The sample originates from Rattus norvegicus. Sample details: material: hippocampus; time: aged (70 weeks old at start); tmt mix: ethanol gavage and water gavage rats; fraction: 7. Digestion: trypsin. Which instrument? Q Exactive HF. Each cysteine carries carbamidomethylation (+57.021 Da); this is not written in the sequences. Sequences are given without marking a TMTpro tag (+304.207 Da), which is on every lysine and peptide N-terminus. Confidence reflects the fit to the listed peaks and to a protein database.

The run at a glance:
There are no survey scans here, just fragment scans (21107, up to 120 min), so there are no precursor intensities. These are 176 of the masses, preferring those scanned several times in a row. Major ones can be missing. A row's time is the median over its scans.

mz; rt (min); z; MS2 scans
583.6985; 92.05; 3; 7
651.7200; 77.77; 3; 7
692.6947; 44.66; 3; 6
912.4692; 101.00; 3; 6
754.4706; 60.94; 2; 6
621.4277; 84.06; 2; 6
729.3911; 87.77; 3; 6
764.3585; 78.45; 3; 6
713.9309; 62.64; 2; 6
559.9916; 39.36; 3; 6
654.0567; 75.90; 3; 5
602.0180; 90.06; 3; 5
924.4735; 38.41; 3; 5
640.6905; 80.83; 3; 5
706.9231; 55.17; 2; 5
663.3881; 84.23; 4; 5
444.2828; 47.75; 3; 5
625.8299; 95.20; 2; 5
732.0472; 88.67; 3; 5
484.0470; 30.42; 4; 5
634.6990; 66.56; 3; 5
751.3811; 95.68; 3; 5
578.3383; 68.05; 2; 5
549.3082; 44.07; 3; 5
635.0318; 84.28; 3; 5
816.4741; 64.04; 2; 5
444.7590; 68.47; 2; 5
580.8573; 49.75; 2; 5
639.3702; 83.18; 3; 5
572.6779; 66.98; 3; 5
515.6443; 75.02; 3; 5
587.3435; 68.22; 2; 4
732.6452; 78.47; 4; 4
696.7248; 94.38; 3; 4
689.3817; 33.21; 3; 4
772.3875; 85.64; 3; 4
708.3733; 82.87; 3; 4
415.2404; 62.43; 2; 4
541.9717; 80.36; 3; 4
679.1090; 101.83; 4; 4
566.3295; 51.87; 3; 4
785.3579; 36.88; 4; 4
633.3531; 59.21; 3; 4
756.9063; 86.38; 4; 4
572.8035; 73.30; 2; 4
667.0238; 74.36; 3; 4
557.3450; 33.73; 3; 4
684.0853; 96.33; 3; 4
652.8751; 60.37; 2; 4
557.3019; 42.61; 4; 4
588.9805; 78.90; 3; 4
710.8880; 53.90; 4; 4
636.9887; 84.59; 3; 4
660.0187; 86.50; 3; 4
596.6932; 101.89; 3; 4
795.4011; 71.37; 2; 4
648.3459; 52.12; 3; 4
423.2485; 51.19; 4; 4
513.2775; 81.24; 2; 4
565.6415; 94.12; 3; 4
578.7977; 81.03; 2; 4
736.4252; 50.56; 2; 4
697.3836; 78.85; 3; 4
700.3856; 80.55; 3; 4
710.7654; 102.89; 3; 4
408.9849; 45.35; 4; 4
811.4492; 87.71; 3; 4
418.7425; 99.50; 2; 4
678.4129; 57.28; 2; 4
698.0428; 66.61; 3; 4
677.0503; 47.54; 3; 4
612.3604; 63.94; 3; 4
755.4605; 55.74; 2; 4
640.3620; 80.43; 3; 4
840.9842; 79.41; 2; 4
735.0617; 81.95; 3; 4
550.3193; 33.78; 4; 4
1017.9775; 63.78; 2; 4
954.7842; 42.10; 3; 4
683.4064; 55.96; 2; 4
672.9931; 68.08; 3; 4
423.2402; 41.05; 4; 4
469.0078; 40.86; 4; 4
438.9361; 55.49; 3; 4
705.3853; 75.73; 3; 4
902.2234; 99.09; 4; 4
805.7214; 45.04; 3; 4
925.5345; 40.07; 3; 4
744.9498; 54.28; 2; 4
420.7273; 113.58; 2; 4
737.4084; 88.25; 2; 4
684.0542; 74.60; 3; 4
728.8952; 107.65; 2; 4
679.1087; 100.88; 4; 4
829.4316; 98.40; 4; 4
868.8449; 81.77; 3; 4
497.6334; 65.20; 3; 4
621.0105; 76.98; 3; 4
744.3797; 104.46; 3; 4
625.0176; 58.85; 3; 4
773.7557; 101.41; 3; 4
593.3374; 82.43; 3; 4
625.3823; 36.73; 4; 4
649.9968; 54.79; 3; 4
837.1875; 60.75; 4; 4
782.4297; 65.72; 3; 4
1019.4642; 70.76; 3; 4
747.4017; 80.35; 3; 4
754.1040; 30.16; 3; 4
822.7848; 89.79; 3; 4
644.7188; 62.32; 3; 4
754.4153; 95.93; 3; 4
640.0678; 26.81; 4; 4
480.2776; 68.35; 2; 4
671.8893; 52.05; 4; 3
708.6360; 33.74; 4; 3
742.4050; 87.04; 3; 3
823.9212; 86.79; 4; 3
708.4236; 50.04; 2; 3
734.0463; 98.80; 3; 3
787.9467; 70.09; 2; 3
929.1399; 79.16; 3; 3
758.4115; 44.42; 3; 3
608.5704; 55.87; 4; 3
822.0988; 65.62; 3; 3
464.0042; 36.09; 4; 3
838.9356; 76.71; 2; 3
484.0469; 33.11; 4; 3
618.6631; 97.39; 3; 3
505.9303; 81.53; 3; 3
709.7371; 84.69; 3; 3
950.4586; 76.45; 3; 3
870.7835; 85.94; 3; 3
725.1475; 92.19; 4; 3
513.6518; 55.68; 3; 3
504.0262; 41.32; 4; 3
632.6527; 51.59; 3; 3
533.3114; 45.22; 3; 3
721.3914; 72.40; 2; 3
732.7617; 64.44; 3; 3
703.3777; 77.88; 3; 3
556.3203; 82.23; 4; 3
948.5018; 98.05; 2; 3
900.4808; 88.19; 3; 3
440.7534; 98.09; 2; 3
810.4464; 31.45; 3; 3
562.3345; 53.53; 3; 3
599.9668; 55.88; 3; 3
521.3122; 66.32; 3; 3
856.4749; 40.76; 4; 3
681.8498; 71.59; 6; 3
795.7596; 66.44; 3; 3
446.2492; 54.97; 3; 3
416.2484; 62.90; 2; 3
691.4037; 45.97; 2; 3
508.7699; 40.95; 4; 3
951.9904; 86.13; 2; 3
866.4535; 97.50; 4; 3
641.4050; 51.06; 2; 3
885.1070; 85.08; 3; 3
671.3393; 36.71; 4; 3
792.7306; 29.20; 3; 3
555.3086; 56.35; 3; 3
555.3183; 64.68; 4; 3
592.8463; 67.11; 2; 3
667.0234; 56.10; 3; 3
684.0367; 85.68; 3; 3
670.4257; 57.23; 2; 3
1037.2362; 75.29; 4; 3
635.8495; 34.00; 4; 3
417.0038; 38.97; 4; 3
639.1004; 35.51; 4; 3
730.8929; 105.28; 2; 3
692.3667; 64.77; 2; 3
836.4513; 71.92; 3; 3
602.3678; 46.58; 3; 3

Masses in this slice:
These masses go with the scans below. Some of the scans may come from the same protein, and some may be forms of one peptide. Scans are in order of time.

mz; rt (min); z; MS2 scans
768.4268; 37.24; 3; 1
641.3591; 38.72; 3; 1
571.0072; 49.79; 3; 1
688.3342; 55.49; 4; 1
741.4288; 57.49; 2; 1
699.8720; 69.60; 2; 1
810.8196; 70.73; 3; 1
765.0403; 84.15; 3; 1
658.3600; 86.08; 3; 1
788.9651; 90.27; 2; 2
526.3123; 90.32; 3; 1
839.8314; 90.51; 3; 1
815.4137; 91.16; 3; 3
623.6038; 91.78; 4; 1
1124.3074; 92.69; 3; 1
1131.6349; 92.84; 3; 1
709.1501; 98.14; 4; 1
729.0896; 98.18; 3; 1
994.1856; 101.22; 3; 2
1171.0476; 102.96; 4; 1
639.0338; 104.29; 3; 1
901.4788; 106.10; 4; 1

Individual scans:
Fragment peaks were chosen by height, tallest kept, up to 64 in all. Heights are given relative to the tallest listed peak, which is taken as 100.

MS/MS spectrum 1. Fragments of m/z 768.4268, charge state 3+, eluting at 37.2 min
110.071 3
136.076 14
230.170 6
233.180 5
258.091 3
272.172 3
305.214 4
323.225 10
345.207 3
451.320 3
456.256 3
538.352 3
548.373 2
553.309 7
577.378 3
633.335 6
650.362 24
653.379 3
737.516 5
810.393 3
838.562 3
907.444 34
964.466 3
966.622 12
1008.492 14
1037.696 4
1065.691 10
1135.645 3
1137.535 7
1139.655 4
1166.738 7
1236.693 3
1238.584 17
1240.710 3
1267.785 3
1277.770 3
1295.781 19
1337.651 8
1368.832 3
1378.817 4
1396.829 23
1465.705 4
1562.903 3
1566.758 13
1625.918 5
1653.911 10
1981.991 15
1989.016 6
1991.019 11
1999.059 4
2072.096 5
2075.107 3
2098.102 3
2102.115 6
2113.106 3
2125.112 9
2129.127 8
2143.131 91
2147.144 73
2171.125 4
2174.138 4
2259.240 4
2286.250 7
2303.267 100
Marked peaks:
ion	m/z
y2	272.172
intact tag	305.214
y4	456.256
y5	553.309
y6-NH3	633.335
y6	650.362
b1	737.516
y7	810.393
b2	838.562
y8	907.444
b3	966.622
y9	1008.492
a4	1037.696
b4	1065.691
y10	1137.535
b5	1166.738
y11	1238.584
a6	1267.785
b6-H2O	1277.770
b6	1295.781
y12	1337.651
a7	1368.832
b7-H2O	1378.817
b7	1396.829
y13	1465.705
y14	1566.758
a9	1625.918
b9	1653.911
prec	2303.267
Peptide matches:
1. KTQVTETPCPPPSPR, 0.99
From: Kelch domain containing 4 (Klhdc4, D3ZU48)

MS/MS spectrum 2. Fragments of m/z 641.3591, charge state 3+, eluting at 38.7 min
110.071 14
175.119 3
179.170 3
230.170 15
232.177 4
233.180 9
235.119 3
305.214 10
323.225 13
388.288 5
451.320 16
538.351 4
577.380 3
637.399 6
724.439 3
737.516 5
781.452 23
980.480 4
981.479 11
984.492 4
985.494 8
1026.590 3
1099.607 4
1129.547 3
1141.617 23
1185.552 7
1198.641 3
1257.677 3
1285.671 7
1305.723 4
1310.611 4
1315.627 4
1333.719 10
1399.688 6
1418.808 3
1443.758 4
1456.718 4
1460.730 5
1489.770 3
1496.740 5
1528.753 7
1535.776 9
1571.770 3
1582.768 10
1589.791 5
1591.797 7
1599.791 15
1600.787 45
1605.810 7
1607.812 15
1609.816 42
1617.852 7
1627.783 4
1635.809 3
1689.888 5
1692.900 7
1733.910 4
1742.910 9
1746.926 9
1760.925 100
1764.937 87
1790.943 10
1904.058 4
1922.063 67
Marked peaks:
ion	m/z
intact tag	305.214
y1	451.320
y2	637.399
y3	724.439
b1	737.516
y4	781.452
b3	1026.590
b4	1141.617
y7	1185.552
b5	1198.641
a6	1257.677
b6	1285.671
prec	1922.063
Peptide matches:
1. KCEDGSWK, 0.90
From: Acyl-coenzyme A thioesterase THEM4 (Them4, Q566R0)

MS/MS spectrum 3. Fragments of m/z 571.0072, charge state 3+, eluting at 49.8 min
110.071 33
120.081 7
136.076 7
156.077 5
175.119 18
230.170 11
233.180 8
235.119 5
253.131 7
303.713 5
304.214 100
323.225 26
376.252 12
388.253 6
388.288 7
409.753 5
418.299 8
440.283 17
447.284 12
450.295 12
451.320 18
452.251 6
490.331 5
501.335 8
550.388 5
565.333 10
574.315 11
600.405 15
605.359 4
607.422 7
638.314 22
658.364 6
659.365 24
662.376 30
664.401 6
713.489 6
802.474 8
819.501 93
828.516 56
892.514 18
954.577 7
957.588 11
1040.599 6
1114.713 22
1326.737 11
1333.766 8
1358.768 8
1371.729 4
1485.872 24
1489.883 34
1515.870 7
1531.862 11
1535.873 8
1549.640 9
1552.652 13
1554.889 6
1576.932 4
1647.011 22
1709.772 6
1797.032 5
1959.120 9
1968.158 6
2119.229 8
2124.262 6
Marked peaks:
ion	m/z
y1	175.119
y2²⁺	304.214
b1	452.251
b2-CH4SO	501.335
b2	565.333
b3-CH4SO	600.405
y2	607.422
b3	664.401
b4-CH4SO	713.489
y4-NH3	802.474
y4	819.501
b5-CH4SO	828.516
b5	892.514
b7-CH4SO	1040.599
Peptide matches:
1. M[+15.9949]LVIDPDKR, 0.99
From: Mitogen-activated protein kinase 9 (Mapk9, P49186)

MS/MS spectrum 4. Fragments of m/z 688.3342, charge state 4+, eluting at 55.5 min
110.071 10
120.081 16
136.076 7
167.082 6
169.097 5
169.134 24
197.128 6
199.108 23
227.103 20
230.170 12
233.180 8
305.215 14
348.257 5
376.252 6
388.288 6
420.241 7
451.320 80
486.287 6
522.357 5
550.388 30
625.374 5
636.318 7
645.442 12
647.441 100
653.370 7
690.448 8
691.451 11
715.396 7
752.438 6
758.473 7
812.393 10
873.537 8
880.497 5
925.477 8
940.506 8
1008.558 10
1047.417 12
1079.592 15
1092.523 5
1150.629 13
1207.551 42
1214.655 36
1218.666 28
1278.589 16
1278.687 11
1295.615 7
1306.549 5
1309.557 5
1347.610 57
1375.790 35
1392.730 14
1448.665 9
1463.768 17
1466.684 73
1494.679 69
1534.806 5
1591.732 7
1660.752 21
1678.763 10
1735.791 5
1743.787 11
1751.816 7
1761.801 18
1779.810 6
Marked peaks: no assignments
Peptide matches: not identified

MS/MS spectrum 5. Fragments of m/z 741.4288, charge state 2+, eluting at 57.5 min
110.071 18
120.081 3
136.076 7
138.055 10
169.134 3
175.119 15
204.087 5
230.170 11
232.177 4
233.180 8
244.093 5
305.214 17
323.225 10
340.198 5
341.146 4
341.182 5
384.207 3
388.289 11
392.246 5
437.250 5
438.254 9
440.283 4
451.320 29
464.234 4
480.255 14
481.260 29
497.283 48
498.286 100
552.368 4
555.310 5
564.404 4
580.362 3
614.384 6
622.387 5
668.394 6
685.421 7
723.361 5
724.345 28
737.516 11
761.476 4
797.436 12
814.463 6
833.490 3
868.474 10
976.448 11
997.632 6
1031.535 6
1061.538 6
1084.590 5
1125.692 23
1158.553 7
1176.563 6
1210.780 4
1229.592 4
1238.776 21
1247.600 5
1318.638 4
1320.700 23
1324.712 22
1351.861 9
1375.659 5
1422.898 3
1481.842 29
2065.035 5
Marked peaks:
ion	m/z
immonium Y	136.076
intact tag	305.214
b1	392.246
y1	451.320
b2	555.310
y2	614.384
b3	668.394
y3	685.421
b4	797.436
y4	814.463
b5	868.474
b6	1031.535
prec	1481.842
Peptide matches:
1. SYLEAYK, 0.90
From: ethanolamine kinase (Etnk1, A6IMX1)

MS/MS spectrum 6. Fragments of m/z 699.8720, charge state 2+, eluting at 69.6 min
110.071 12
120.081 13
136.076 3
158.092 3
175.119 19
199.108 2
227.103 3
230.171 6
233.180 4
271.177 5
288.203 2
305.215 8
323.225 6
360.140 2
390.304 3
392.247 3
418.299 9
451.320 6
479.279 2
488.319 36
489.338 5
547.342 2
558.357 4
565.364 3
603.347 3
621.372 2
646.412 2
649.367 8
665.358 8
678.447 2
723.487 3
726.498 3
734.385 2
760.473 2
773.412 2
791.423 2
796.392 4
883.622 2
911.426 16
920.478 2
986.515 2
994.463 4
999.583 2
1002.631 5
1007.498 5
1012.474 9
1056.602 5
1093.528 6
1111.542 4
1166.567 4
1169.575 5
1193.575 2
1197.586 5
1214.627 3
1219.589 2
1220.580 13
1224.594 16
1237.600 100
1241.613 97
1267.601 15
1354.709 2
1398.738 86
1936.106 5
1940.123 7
Marked peaks:
ion	m/z
y1-NH3	158.092
y1	175.119
y2-NH3	271.177
y2	288.203
intact tag	305.215
b1	392.247
b2	479.279
y4	488.319
y5	603.347
b3	665.358
y6	734.385
b4	796.392
b5	911.426
b6-H2O	994.463
y8	1007.498
b6	1012.474
b7-H2O	1093.528
b7	1111.542
prec	1398.738
Peptide matches:
1. SSWMDTVIR, 0.99
From: Dihydrolipoyllysine-residue acetyltransferase component of pyruvate dehydrogenase complex, mitochondrial (Dlat, P08461)

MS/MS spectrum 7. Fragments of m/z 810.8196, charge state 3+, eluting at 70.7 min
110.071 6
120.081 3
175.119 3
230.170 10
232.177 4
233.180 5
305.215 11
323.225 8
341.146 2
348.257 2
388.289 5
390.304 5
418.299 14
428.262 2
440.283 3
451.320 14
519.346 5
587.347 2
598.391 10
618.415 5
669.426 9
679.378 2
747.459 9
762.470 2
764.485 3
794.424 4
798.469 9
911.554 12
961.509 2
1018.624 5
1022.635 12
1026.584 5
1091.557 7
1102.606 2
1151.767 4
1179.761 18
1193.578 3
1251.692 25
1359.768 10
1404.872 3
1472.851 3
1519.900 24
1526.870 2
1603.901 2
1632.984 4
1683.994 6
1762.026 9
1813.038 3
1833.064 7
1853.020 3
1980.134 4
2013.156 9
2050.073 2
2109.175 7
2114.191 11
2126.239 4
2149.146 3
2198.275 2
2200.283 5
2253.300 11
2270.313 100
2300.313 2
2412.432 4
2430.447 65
Marked peaks:
ion	m/z
immonium F	120.081
intact tag	305.215
internal PQD	341.146
a1	390.304
b1	418.299
y1	451.320
b2	519.346
y2	598.391
b3	618.415
y3	669.426
b4	747.459
internal TVEK	762.470
y4	798.469
y5	911.554
y6	1026.584
a5	1151.767
b5	1179.761
y8	1251.692
b7	1404.872
b8	1519.900
b9	1632.984
y9	1683.994
b10	1762.026
y10	1813.038
b11	1833.064
b12	1980.134
y12	2013.156
prec	2430.447
Peptide matches:
1. ITVEKPQDIEAFK, 0.99
From: Dihydrolipoyllysine-residue acetyltransferase component of pyruvate dehydrogenase complex, mitochondrial (Dlat, P08461)

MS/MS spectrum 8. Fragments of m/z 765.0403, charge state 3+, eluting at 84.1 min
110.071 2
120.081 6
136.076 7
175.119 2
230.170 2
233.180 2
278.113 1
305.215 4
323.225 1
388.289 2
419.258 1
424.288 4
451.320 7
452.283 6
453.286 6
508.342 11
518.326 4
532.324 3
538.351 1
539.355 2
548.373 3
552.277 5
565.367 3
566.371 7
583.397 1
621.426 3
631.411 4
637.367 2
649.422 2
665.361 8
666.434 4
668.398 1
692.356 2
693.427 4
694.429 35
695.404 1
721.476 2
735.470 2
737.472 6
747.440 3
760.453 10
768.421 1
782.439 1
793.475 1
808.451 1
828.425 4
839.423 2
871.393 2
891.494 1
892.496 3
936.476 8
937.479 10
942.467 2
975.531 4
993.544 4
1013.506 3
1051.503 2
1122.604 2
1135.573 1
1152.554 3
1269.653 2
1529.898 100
Marked peaks:
ion	m/z
immonium F	120.081
immonium Y	136.076
y1	175.119
intact tag	305.215
y4	532.324
b2	552.277
a3	637.367
b3	665.361
y5	692.356
b4	828.425
y6	839.423
y7	936.476
b5	942.467
b6	1013.506
y8	1051.503
y9	1152.554
Peptide matches:
1. SCIYNAQTDPFCPIFR, 0.99
From: P2X purinoceptor 4 (P2rx4, P51577)
Further peaks fit a co-eluting peptide: NVLEMTFECQNLGK (3+), giving y1 451.320, y2 508.342, b2 518.326, y3 621.426, b3 631.411, y4 735.470, b4 760.453, b5 891.494

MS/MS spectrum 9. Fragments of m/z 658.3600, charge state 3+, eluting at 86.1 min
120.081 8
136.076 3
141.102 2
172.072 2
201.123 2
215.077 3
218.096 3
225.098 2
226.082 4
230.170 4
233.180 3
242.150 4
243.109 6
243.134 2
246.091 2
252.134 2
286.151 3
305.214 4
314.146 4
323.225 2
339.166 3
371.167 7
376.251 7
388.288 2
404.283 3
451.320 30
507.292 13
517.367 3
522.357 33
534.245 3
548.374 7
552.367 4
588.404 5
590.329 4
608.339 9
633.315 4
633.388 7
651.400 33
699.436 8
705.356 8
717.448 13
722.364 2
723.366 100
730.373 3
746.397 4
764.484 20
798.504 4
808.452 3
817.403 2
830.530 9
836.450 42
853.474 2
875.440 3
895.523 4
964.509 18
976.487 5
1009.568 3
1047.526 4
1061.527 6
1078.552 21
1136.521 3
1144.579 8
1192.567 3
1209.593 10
Marked peaks:
ion	m/z
internal NM-CO	218.096
internal LQ	242.150
internal QN	243.109
internal LE	243.134
internal NM	246.091
intact tag	305.214
b1	376.251
y1	451.320
b2	507.292
y2	522.357
b3-H2O	590.329
b3	608.339
y3-H2O	633.388
y3	651.400
b4-H2O	705.356
b4	723.366
y4	764.484
a5	808.452
b5	836.450
y5	895.523
b6	964.509
y6	1009.568
b7-NH3	1061.527
b7	1078.552
b8-NH3	1192.567
b8	1209.593
Peptide matches:
1. AMTDLQNMLEAK, 0.99
From: Golgin A3 (Golga3, D3ZLD5)

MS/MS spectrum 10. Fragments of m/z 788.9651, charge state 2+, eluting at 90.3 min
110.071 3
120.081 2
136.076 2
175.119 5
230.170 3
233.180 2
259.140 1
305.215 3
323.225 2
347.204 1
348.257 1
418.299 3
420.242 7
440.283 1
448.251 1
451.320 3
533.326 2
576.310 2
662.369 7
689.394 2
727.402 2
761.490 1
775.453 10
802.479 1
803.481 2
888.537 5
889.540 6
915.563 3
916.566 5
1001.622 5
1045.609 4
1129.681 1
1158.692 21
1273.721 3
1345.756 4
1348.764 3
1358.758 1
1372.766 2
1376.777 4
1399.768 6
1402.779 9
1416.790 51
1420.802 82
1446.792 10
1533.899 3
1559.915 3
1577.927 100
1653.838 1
Marked peaks:
ion	m/z
y1	175.119
y2-NH3	259.140
intact tag	305.215
y3	347.204
b1	420.242
y4	448.251
b2	533.326
y5	576.310
b3	662.369
y6	689.394
b4	775.453
y7	802.479
b5	888.537
y8	915.563
b6	1001.622
b7	1129.681
Peptide matches:
1. DLELLIQTATR, 0.90
From: Nucleobindin-1 (Nucb1, Q63083)

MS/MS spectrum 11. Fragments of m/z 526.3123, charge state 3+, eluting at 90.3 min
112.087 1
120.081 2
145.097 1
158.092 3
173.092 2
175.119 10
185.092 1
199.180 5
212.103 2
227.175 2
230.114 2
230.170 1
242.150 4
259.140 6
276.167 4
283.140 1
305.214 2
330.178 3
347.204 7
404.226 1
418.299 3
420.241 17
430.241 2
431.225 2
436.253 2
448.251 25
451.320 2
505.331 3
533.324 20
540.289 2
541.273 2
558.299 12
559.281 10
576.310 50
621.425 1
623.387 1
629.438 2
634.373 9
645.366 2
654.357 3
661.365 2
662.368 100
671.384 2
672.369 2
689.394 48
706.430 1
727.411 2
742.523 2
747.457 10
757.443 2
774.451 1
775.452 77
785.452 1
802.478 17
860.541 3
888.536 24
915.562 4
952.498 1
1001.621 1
Same neutral mass as scan 10, in a different charge state and at about the same time. Shared peaks include that scan's b6, y1, y3, y4, y5, y6, y7 and y8.
Marked peaks:
ion	m/z
immonium R-NH3	112.087
internal TA-CO	145.097
y1-NH3	158.092
internal TA	173.092
y1	175.119
internal LL-CO	199.180
internal QT-H2O	212.103
internal LL	227.175
internal QT	230.114
internal IQ	242.150
y2-NH3	259.140
y2	276.167
intact tag	305.214
y3-NH3	330.178
y3	347.204
b1	420.241
y4-H2O	430.241
y4-NH3	431.225
y4	448.251
a2	505.331
b2	533.324
y5-H2O	558.299
y5-NH3	559.281
y5	576.310
a3	634.373
b3	662.368
y6-H2O	671.384
y6-NH3	672.369
y6	689.394
a4	747.457
b4-H2O	757.443
b4	775.452
y7-NH3	785.452
y7	802.478
a5	860.541
b5	888.536
y8	915.562
b6	1001.621
Peptide matches:
1. DLELLIQTATR, 0.99
From: Nucleobindin-1 (Nucb1, Q63083)

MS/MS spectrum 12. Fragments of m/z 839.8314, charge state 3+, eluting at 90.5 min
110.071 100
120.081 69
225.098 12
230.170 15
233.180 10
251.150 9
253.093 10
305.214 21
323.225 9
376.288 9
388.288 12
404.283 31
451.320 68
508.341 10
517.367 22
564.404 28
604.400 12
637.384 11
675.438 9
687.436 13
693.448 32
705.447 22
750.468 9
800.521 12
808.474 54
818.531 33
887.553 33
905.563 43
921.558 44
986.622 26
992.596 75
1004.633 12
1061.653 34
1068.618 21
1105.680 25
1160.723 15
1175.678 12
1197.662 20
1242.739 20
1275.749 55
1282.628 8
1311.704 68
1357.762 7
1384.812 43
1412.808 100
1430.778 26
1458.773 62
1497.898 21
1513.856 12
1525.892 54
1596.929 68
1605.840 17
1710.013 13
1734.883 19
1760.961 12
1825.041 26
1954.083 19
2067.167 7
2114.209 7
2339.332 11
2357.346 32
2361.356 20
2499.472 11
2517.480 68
Marked peaks:
ion	m/z
immonium H	110.071
internal DH-CO	225.098
internal HL	251.150
internal DH	253.093
intact tag	305.214
a1	376.288
b1	404.283
y1	451.320
b2	517.367
y2	564.404
b3	604.400
y3-H2O	675.438
b4-H2O	687.436
y3	693.448
b4	705.447
b5-H2O	800.521
y4	808.474
b5	818.531
b6-H2O	887.553
b6	905.563
y5	921.558
b7-H2O	986.622
y6	992.596
b7	1004.633
b8	1061.653
y7	1105.680
b9	1160.723
y8	1242.739
b10	1275.749
y9	1357.762
a11	1384.812
b11	1412.808
a12	1497.898
y11	1513.856
b12	1525.892
b13	1596.929
b14	1710.013
b15	1825.041
b16	1954.083
b17	2067.167
y17	2114.209
prec	2517.480
Peptide matches:
1. VISTLSVGVDHLALDEIK, 0.99
From: Glyoxylate reductase/hydroxypyruvate reductase (Grhpr, A0A8J8XIM5)

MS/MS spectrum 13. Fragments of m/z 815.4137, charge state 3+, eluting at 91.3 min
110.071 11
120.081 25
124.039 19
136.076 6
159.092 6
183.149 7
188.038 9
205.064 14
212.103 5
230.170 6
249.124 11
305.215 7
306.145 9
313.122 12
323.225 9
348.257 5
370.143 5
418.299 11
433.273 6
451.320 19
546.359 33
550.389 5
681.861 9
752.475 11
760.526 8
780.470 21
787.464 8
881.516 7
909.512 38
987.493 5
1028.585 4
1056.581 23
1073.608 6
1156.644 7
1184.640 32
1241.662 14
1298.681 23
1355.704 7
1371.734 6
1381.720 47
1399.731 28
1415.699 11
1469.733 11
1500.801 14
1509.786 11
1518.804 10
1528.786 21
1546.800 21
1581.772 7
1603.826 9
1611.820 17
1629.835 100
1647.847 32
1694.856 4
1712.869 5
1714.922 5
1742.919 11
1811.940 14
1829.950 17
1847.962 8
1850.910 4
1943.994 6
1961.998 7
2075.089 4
Marked peaks:
ion	m/z
immonium H	110.071
immonium F	120.081
internal GM[+15.9949]	205.064
y2-CH4SO	249.124
intact tag	305.215
y3-CH4SO	306.145
y2	313.122
y3	370.143
b1	418.299
b2	546.359
a4	752.475
b4	780.470
a5	881.516
b5	909.512
a6	1028.585
b6	1056.581
a7	1156.644
b7	1184.640
b8	1241.662
b9	1298.681
a10	1371.734
b10-H2O	1381.720
b10	1399.731
a11	1518.804
b11-H2O	1528.786
b11	1546.800
b12-H2O	1629.835
b12	1647.847
b13-H2O	1742.919
b14-H2O	1829.950
b14	1847.962
b15-H2O	1943.994
b15	1961.998
b16	2075.089
Peptide matches:
1. LQPHEFQGGTFTISNLGM[+15.9949]F, 0.99
From: Dihydrolipoyllysine-residue acetyltransferase component of pyruvate dehydrogenase complex, mitochondrial (Dlat, P08461)

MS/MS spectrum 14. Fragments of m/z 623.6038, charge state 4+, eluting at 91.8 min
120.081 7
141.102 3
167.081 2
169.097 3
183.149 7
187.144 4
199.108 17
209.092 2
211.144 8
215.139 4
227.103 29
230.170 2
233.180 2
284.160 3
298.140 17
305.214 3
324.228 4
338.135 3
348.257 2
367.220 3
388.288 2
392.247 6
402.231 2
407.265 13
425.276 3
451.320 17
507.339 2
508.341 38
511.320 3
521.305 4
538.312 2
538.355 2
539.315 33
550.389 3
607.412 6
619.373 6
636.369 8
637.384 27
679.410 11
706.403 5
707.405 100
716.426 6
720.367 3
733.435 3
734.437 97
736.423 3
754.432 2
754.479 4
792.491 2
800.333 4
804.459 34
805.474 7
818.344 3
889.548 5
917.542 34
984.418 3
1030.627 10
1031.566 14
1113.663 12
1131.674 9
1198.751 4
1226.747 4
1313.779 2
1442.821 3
Marked peaks:
ion	m/z
immonium F	120.081
internal PA-CO	141.102
internal PA	169.097
internal PL-CO	183.149
internal LT-CO	187.144
internal EP-CO	199.108
internal EP-H2O	209.092
internal PL	211.144
internal LT	215.139
internal EP	227.103
internal PEA	298.140
intact tag	305.214
internal PLL	324.228
b1	392.247
internal PLLT	425.276
y1	451.320
y2	508.341
a2	511.320
b2-H2O	521.305
b2	539.315
y3-H2O	619.373
b3	636.369
y3	637.384
a4	679.410
b4	707.405
y4-H2O	716.426
y4	734.437
b5	804.459
y5	805.474
a6	889.548
b6	917.542
b7	1030.627
y7	1031.566
b8-H2O	1113.663
b8	1131.674
b9-H2O	1226.747
b10-H2O	1313.779
b11-H2O	1442.821
Peptide matches:
1. SFPAPLLTLSEPEAPEGK, 0.99
From: Intercellular adhesion molecule 5 (Icam5, D4A435)

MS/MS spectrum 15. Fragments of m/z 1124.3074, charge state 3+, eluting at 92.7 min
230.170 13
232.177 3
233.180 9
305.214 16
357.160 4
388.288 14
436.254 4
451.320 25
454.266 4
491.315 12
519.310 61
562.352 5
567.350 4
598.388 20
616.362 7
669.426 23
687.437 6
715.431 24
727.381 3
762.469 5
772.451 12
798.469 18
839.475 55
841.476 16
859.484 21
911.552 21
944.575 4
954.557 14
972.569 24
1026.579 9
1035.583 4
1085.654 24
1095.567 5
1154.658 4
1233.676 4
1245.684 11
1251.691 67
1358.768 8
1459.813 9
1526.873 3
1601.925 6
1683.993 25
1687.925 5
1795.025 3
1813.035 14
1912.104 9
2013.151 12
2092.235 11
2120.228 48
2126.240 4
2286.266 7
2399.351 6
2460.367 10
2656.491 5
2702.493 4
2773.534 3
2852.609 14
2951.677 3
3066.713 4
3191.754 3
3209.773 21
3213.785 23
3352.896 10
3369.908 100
Against scan 7, the neutral mass is about 940.46 Da heavier. Recurring here: scan 7's y3, y4, y5, y6, y8, y9, y10 and y12. Moved by the same mass: scan 7's b1 to 1358.768 (b10 here), b2 to 1459.813 (b11 here), b4 to 1687.925 (b13 here), b5 to 2120.228 (b14 here), b8 to 2460.367 (b17 here).
Marked peaks:
ion	m/z
intact tag	305.214
y1	451.320
internal PVGSI	454.266
a2	491.315
b2	519.310
internal EK	562.352
internal PVGSII	567.350
y2	598.388
b3	616.362
y3	669.426
a4	687.437
b4	715.431
internal TVEK	762.469
b5	772.451
y4	798.469
b6-H2O	841.476
b6	859.484
y5	911.552
a7	944.575
b7-H2O	954.557
b7	972.569
y6	1026.579
b8	1085.654
y8-H2O	1233.676
b9	1245.684
y8	1251.691
b10	1358.768
b11	1459.813
y9	1683.993
b13	1687.925
y10-H2O	1795.025
y10	1813.035
y11	1912.104
y12	2013.151
a14	2092.235
b14	2120.228
y13	2126.240
y14	2286.266
y15	2399.351
b17	2460.367
y18	2656.491
b19	2702.493
b20	2773.534
y20	2852.609
y21	2951.677
Peptide matches:
1. DVPVGSIICITVEKPQDIEAFK, 0.99
From: Dihydrolipoyllysine-residue acetyltransferase component of pyruvate dehydrogenase complex, mitochondrial (Dlat, P08461)

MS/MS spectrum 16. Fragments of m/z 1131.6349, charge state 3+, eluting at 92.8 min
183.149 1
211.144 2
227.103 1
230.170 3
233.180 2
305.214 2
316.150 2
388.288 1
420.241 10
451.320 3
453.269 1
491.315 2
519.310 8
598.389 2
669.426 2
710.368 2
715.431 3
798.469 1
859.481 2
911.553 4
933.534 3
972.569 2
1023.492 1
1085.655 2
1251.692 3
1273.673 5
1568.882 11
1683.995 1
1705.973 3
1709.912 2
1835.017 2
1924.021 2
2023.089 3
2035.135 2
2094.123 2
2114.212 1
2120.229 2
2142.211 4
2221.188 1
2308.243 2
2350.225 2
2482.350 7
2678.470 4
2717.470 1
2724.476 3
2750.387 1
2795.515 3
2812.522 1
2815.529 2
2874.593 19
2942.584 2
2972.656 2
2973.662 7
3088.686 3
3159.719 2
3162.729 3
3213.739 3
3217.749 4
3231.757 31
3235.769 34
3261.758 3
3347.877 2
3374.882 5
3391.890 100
Compared with scan 15, the neutral mass is about 21.98 Da heavier. The peaks in common include that scan's b8, y1, y2, y3, y4, y5, y8 and y9. Shifted by that mass: that scan's b13 to 1709.912, b14 to 2142.211, b17 to 2482.350, b19 to 2724.476, b20 to 2795.515.
Marked peaks:
ion	m/z
intact tag	305.214
b1	420.241
y1	451.320
a2	491.315
b2	519.310
y2	598.389
y3	669.426
b4	715.431
y4	798.469
b6	859.481
y5	911.553
b7	972.569
b8	1085.655
y8	1251.692
y9	1683.995
b13	1709.912
y10	1835.017
y12	2035.135
a14	2114.212
b14	2142.211
y14	2308.243
b17	2482.350
y18	2678.470
b19	2724.476
b20	2795.515
y20	2874.593
b21	2942.584
y21	2973.662
Peptide matches:
1. DVPVGSIICITVEKPQDIEAFK + a sodium ion in place of a proton (+21.982 Da) (site open), 0.90
From: Dihydrolipoyllysine-residue acetyltransferase component of pyruvate dehydrogenase complex, mitochondrial (Dlat, P08461)

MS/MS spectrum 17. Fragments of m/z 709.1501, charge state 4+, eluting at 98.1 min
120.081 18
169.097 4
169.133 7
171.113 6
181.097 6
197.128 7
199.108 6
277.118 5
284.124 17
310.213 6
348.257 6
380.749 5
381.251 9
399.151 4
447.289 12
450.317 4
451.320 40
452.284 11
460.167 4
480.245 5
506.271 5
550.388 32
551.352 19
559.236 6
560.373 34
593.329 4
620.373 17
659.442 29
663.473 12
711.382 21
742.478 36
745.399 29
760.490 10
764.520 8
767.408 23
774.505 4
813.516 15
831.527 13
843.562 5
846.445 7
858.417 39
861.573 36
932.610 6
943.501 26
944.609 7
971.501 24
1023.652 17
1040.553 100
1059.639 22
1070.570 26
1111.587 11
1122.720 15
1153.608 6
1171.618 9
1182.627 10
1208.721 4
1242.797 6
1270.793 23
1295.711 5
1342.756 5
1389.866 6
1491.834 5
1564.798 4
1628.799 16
Marked peaks:
ion	m/z
immonium F	120.081
internal PA	169.097
internal PV-CO	169.133
internal PT-CO	171.113
internal PT-H2O	181.097
internal PV	197.128
internal PT	199.108
internal DPA	284.124
internal PVL	310.213
a1	348.257
internal PVLA	381.251
internal DPAD	399.151
b2	447.289
internal PVLAA	452.284
internal PADPV	480.245
y4	506.271
b3	560.373
internal PADPVL	593.329
b4	659.442
b5-H2O	742.478
y7	745.399
b5	760.490
b6-H2O	813.516
b6	831.527
y8	846.445
y9	943.501
b7	944.609
y10	1040.553
b8	1059.639
y11	1111.587
y12	1182.627
y13	1295.711
b11	1342.756
y15	1491.834
Peptide matches:
1. AALVTALDPADPVLAAPPTPAAPFSR, 0.99
From: Apoptosis-associated tyrosine kinase (Aatk, A0ABK0M0C0)

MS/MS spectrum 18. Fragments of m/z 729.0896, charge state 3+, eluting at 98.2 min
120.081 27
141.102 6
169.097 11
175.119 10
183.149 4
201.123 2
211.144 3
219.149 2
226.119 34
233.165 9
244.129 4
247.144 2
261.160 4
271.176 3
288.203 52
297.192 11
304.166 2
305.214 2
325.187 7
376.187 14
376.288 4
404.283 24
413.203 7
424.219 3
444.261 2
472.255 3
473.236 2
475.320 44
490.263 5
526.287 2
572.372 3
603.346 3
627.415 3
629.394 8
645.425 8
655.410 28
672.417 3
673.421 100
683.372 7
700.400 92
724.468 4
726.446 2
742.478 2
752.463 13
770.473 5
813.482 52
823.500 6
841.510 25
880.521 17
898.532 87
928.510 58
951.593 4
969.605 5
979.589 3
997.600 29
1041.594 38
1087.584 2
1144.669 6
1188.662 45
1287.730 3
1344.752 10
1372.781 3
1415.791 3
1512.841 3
Marked peaks:
ion	m/z
immonium F	120.081
internal AP-CO	141.102
internal AP	169.097
y1	175.119
internal IP-CO	183.149
internal IS	201.123
internal IP	211.144
internal VF-CO	219.149
internal PAG	226.119
internal FI-CO	233.165
internal VF	247.144
internal FI	261.160
y2-NH3	271.176
y2	288.203
internal GVF	304.166
intact tag	305.214
internal PAGV	325.187
internal FID	376.187
a1	376.288
b1	404.283
internal PISN[+0.9840]	413.203
internal PTPAG	424.219
y4-H2O	472.255
y4-NH3	473.236
b2	475.320
y4	490.263
internal PISN[+0.9840]I	526.287
b3	572.372
y5	603.346
a4	645.425
b4-H2O	655.410
b4	673.421
y6-NH3	683.372
y6	700.400
a5	742.478
b5-H2O	752.463
b5	770.473
y7	813.482
b6-H2O	823.500
b6	841.510
b7-H2O	880.521
b7	898.532
y8	928.510
a8	969.605
b8-H2O	979.589
b8	997.600
y9	1041.594
b9	1144.669
y10	1188.662
y11	1287.730
y12	1344.752
b11	1372.781
y13	1415.791
y14	1512.841
Peptide matches:
1. VAPTPAGVFIDIPISN[+0.9840]IR, 0.99
From: Dihydrolipoyllysine-residue acetyltransferase component of pyruvate dehydrogenase complex, mitochondrial (Dlat, P08461)

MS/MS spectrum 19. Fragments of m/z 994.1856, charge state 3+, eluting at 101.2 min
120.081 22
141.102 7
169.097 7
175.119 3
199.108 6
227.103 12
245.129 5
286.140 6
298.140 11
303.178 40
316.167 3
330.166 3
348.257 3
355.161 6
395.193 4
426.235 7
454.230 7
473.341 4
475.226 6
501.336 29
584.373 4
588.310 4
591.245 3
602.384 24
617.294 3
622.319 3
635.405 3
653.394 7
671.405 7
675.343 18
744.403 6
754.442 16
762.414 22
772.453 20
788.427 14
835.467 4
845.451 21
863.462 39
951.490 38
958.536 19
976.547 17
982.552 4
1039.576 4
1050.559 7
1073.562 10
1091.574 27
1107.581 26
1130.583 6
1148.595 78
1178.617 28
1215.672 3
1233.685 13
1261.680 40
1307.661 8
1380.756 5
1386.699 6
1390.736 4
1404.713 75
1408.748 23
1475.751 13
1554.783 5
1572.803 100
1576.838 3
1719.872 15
Marked peaks:
ion	m/z
immonium F	120.081
internal PA-CO	141.102
internal PA	169.097
y1	175.119
internal PE-CO	199.108
internal PE	227.103
internal FP	245.129
internal LDG	286.140
internal APE	298.140
y2	303.178
internal FPA	316.167
internal TLD	330.166
internal PEAG	355.161
internal PAPE	395.193
internal PEAGV	454.230
a2	473.341
y4	475.226
b2	501.336
b3-H2O	584.373
y5	588.310
b3	602.384
internal PEAGVY	617.294
y6	675.343
b4-H2O	744.403
b4	762.414
y7	788.427
a5	835.467
b5-H2O	845.451
b5	863.462
y8	951.490
b6-H2O	958.536
b6	976.547
y9	1050.559
b7-H2O	1073.562
b7	1091.574
y10	1107.581
b8-H2O	1130.583
b8	1148.595
y11	1178.617
a9	1233.685
b9	1261.680
y12	1307.661
a10	1380.756
y13-H2O	1386.699
b10-H2O	1390.736
y13	1404.713
b10	1408.748
y14	1475.751
y15-H2O	1554.783
y15	1572.803
b12	1576.838
y16	1719.872
Peptide matches:
1. PVTCTLDGLFPAPEAGVYLSLGDQR, 0.98
From: Intercellular adhesion molecule 5 (Icam5, D4A435)

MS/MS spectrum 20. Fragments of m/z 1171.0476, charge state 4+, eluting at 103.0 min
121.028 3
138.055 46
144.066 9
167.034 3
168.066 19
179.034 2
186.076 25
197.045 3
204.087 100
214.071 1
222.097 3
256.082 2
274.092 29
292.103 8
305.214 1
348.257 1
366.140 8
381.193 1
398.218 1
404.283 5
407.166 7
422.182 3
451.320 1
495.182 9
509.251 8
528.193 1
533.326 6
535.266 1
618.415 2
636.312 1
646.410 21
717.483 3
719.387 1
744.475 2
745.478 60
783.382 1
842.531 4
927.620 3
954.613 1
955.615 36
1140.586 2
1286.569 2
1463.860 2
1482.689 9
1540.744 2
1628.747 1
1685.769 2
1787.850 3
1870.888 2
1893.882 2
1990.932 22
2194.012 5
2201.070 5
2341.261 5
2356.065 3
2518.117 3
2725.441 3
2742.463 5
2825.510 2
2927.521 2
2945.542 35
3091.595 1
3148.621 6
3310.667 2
Marked peaks:
ion	m/z
oxonium HexNAc fragment	138.055
oxonium HexNAc fragment	144.066
oxonium HexNAc-2H2O	168.066
oxonium HexNAc-H2O	186.076
oxonium HexNAc	204.087
oxonium NeuAc-H2O	274.092
oxonium NeuAc	292.103
intact tag	305.214
oxonium HexHexNAc	366.140
internal PPW	381.193
b1	404.283
y3	422.182
internal PPWQ	509.251
oxonium Hex2HexNAc	528.193
b2	533.326
y4	535.266
a3	618.415
y5	636.312
b3	646.410
a4	717.483
internal PLPPWQ	719.387
b4	745.478
y6	783.382
b5	842.531
a6	927.620
b6	955.615
b10	1463.860
y15	1787.850
Y0	2742.463
Y1	2945.542
Y1+Fuc	3091.595
Y2	3148.621
Y3	3310.667
Peptide matches:
1. VELVPLPPWQPVGEN[+1938.7087]FTLSCR, 0.90
From: Intercellular adhesion molecule 5 (Icam5, D4A435)

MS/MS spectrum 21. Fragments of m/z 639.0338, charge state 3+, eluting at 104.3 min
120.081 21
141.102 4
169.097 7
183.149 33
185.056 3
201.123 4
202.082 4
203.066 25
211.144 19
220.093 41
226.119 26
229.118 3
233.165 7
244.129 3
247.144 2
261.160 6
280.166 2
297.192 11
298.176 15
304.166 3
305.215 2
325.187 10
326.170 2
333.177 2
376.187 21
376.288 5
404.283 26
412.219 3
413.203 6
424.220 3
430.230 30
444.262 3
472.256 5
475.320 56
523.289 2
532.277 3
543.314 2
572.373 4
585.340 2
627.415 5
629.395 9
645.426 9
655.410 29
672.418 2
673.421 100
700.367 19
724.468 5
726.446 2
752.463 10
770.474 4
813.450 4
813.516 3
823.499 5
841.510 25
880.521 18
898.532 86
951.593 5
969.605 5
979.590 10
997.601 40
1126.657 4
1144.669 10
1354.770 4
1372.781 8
Relative to scan 18, the neutral mass is about 270.17 Da lighter. Shared peaks include that scan's b3, b4, b5, b6, b7, b8, b9 and b11. Shifted by that mass: that scan's y4 to 220.093 (y2 here), y5 to 333.177 (y3 here), y6 to 430.230 (y4 here), y7 to 543.314 (y5 here).
Marked peaks:
ion	m/z
immonium F	120.081
internal AP-CO	141.102
internal AP	169.097
internal IP-CO	183.149
internal IS	201.123
y2-H2O	202.082
y2-NH3	203.066
internal IP	211.144
y2	220.093
internal PAG	226.119
internal ID	229.118
internal FI-CO	233.165
internal VF	247.144
internal FI	261.160
internal PIS-H2O	280.166
internal PIS	298.176
internal GVF	304.166
intact tag	305.215
internal PAGV	325.187
internal DIP	326.170
y3	333.177
internal FID	376.187
a1	376.288
b1	404.283
y4-H2O	412.219
y4-NH3	413.203
internal PTPAG	424.220
y4	430.230
internal PAGVF	472.256
b2	475.320
internal PTPAGV	523.289
y5	543.314
b3	572.373
internal PAGVFI	585.340
a4	645.426
b4-H2O	655.410
b4	673.421
b5-H2O	752.463
b5	770.474
a6	813.516
b6-H2O	823.499
b6	841.510
b7-H2O	880.521
b7	898.532
a8	969.605
b8-H2O	979.590
b8	997.601
b9-H2O	1126.657
b9	1144.669
b11-H2O	1354.770
b11	1372.781
Peptide matches:
1. VAPTPAGVFIDIPISN, 0.99
From: Dihydrolipoyllysine-residue acetyltransferase component of pyruvate dehydrogenase complex, mitochondrial (Dlat, P08461)

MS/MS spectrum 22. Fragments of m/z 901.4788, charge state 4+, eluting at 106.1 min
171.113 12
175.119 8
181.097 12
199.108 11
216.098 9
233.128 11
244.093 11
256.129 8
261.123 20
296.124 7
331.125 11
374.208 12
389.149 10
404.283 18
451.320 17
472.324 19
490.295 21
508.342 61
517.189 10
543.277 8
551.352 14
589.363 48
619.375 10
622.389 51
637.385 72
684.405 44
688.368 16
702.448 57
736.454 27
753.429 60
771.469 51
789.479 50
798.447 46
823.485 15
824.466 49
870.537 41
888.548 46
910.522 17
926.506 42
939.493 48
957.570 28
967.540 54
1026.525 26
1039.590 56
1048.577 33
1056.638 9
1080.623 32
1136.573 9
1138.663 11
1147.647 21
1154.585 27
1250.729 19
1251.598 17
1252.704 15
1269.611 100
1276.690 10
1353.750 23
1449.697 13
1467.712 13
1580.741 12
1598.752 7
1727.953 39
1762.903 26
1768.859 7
Marked peaks:
ion	m/z
internal IG	171.113
internal PT-H2O	181.097
internal PT	199.108
internal SQ	216.098
internal QD	244.093
internal DSQ	331.125
internal AMAD	389.149
b1	404.283
y1	451.320
y2	508.342
b2	551.352
y3-H2O	619.375
b3	622.389
y3	637.385
y4	736.454
b4	753.429
y5	823.485
b5	824.466
y6	910.522
b6	939.493
y7	967.540
b7	1026.525
y8	1080.623
b8-H2O	1136.573
b8	1154.585
y10	1250.729
b9-H2O	1251.598
b9	1269.611
b11-H2O	1449.697
b11	1467.712
b12-H2O	1580.741
b12	1598.752
b14	1768.859
Peptide matches:
1. VFAMADSQDPTMIGVAVDTVGILGSSVEGK, 0.99
From: 26S proteasome non-ATPase regulatory subunit 5 (Psmd5, G3V8G2)

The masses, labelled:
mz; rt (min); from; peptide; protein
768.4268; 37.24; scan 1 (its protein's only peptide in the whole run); KTQVTETPCPPPSPR; Klhdc4 (rests on one peptide)
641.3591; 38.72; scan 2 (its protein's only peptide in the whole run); KCEDGSWK; Them4 (rests on one peptide)
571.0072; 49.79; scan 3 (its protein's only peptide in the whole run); M[+15.9949]LVIDPDKR; Mapk9 (rests on one peptide)
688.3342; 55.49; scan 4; no label; -
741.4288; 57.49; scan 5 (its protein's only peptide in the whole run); SYLEAYK; Etnk1 (rests on one peptide)
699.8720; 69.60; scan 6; SSWMDTVIR; Dlat
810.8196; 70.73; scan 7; ITVEKPQDIEAFK; Dlat
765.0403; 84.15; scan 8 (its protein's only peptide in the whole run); SCIYNAQTDPFCPIFR; P2rx4 (rests on one peptide)
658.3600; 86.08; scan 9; AMTDLQNMLEAK; Golga3
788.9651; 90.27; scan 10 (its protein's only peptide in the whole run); DLELLIQTATR; Nucb1 (rests on one peptide)
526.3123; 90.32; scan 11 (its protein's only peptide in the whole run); DLELLIQTATR; Nucb1 (rests on one peptide)
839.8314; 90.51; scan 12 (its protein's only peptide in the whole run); VISTLSVGVDHLALDEIK; Grhpr (rests on one peptide)
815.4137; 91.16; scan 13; LQPHEFQGGTFTISNLGM[+15.9949]F; Dlat
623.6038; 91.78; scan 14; SFPAPLLTLSEPEAPEGK; Icam5
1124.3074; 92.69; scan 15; DVPVGSIICITVEKPQDIEAFK; Dlat
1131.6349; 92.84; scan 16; DVPVGSIICITVEKPQDIEAFK, carrying a sodium ion in place of a proton (+21.982 Da) at an undetermined site; Dlat
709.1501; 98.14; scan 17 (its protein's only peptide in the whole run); AALVTALDPADPVLAAPPTPAAPFSR; Aatk (rests on one peptide)
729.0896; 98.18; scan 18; VAPTPAGVFIDIPISN[+0.9840]IR; Dlat
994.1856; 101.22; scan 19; PVTCTLDGLFPAPEAGVYLSLGDQR; Icam5
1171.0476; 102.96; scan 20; VELVPLPPWQPVGEN[+1938.7087]FTLSCR; Icam5
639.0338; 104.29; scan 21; VAPTPAGVFIDIPISN; Dlat
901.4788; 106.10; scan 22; VFAMADSQDPTMIGVAVDTVGILGSSVEGK; Psmd5

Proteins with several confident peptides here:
- Scans 6, 7, 13, 15, 16, 18 and 21: 6 peptides of Dihydrolipoyllysine-residue acetyltransferase component of pyruvate dehydrogenase complex, mitochondrial (Dlat, P08461). These scans cover residues 147-168, 397-414, 481-489 and 538-556 of its 632 residues.
- Scans 14, 19 and 20: 3 peptides of Intercellular adhesion molecule 5 (Icam5, D4A435). These scans cover residues 123-143, 246-270 and 321-338 of its 917 residues.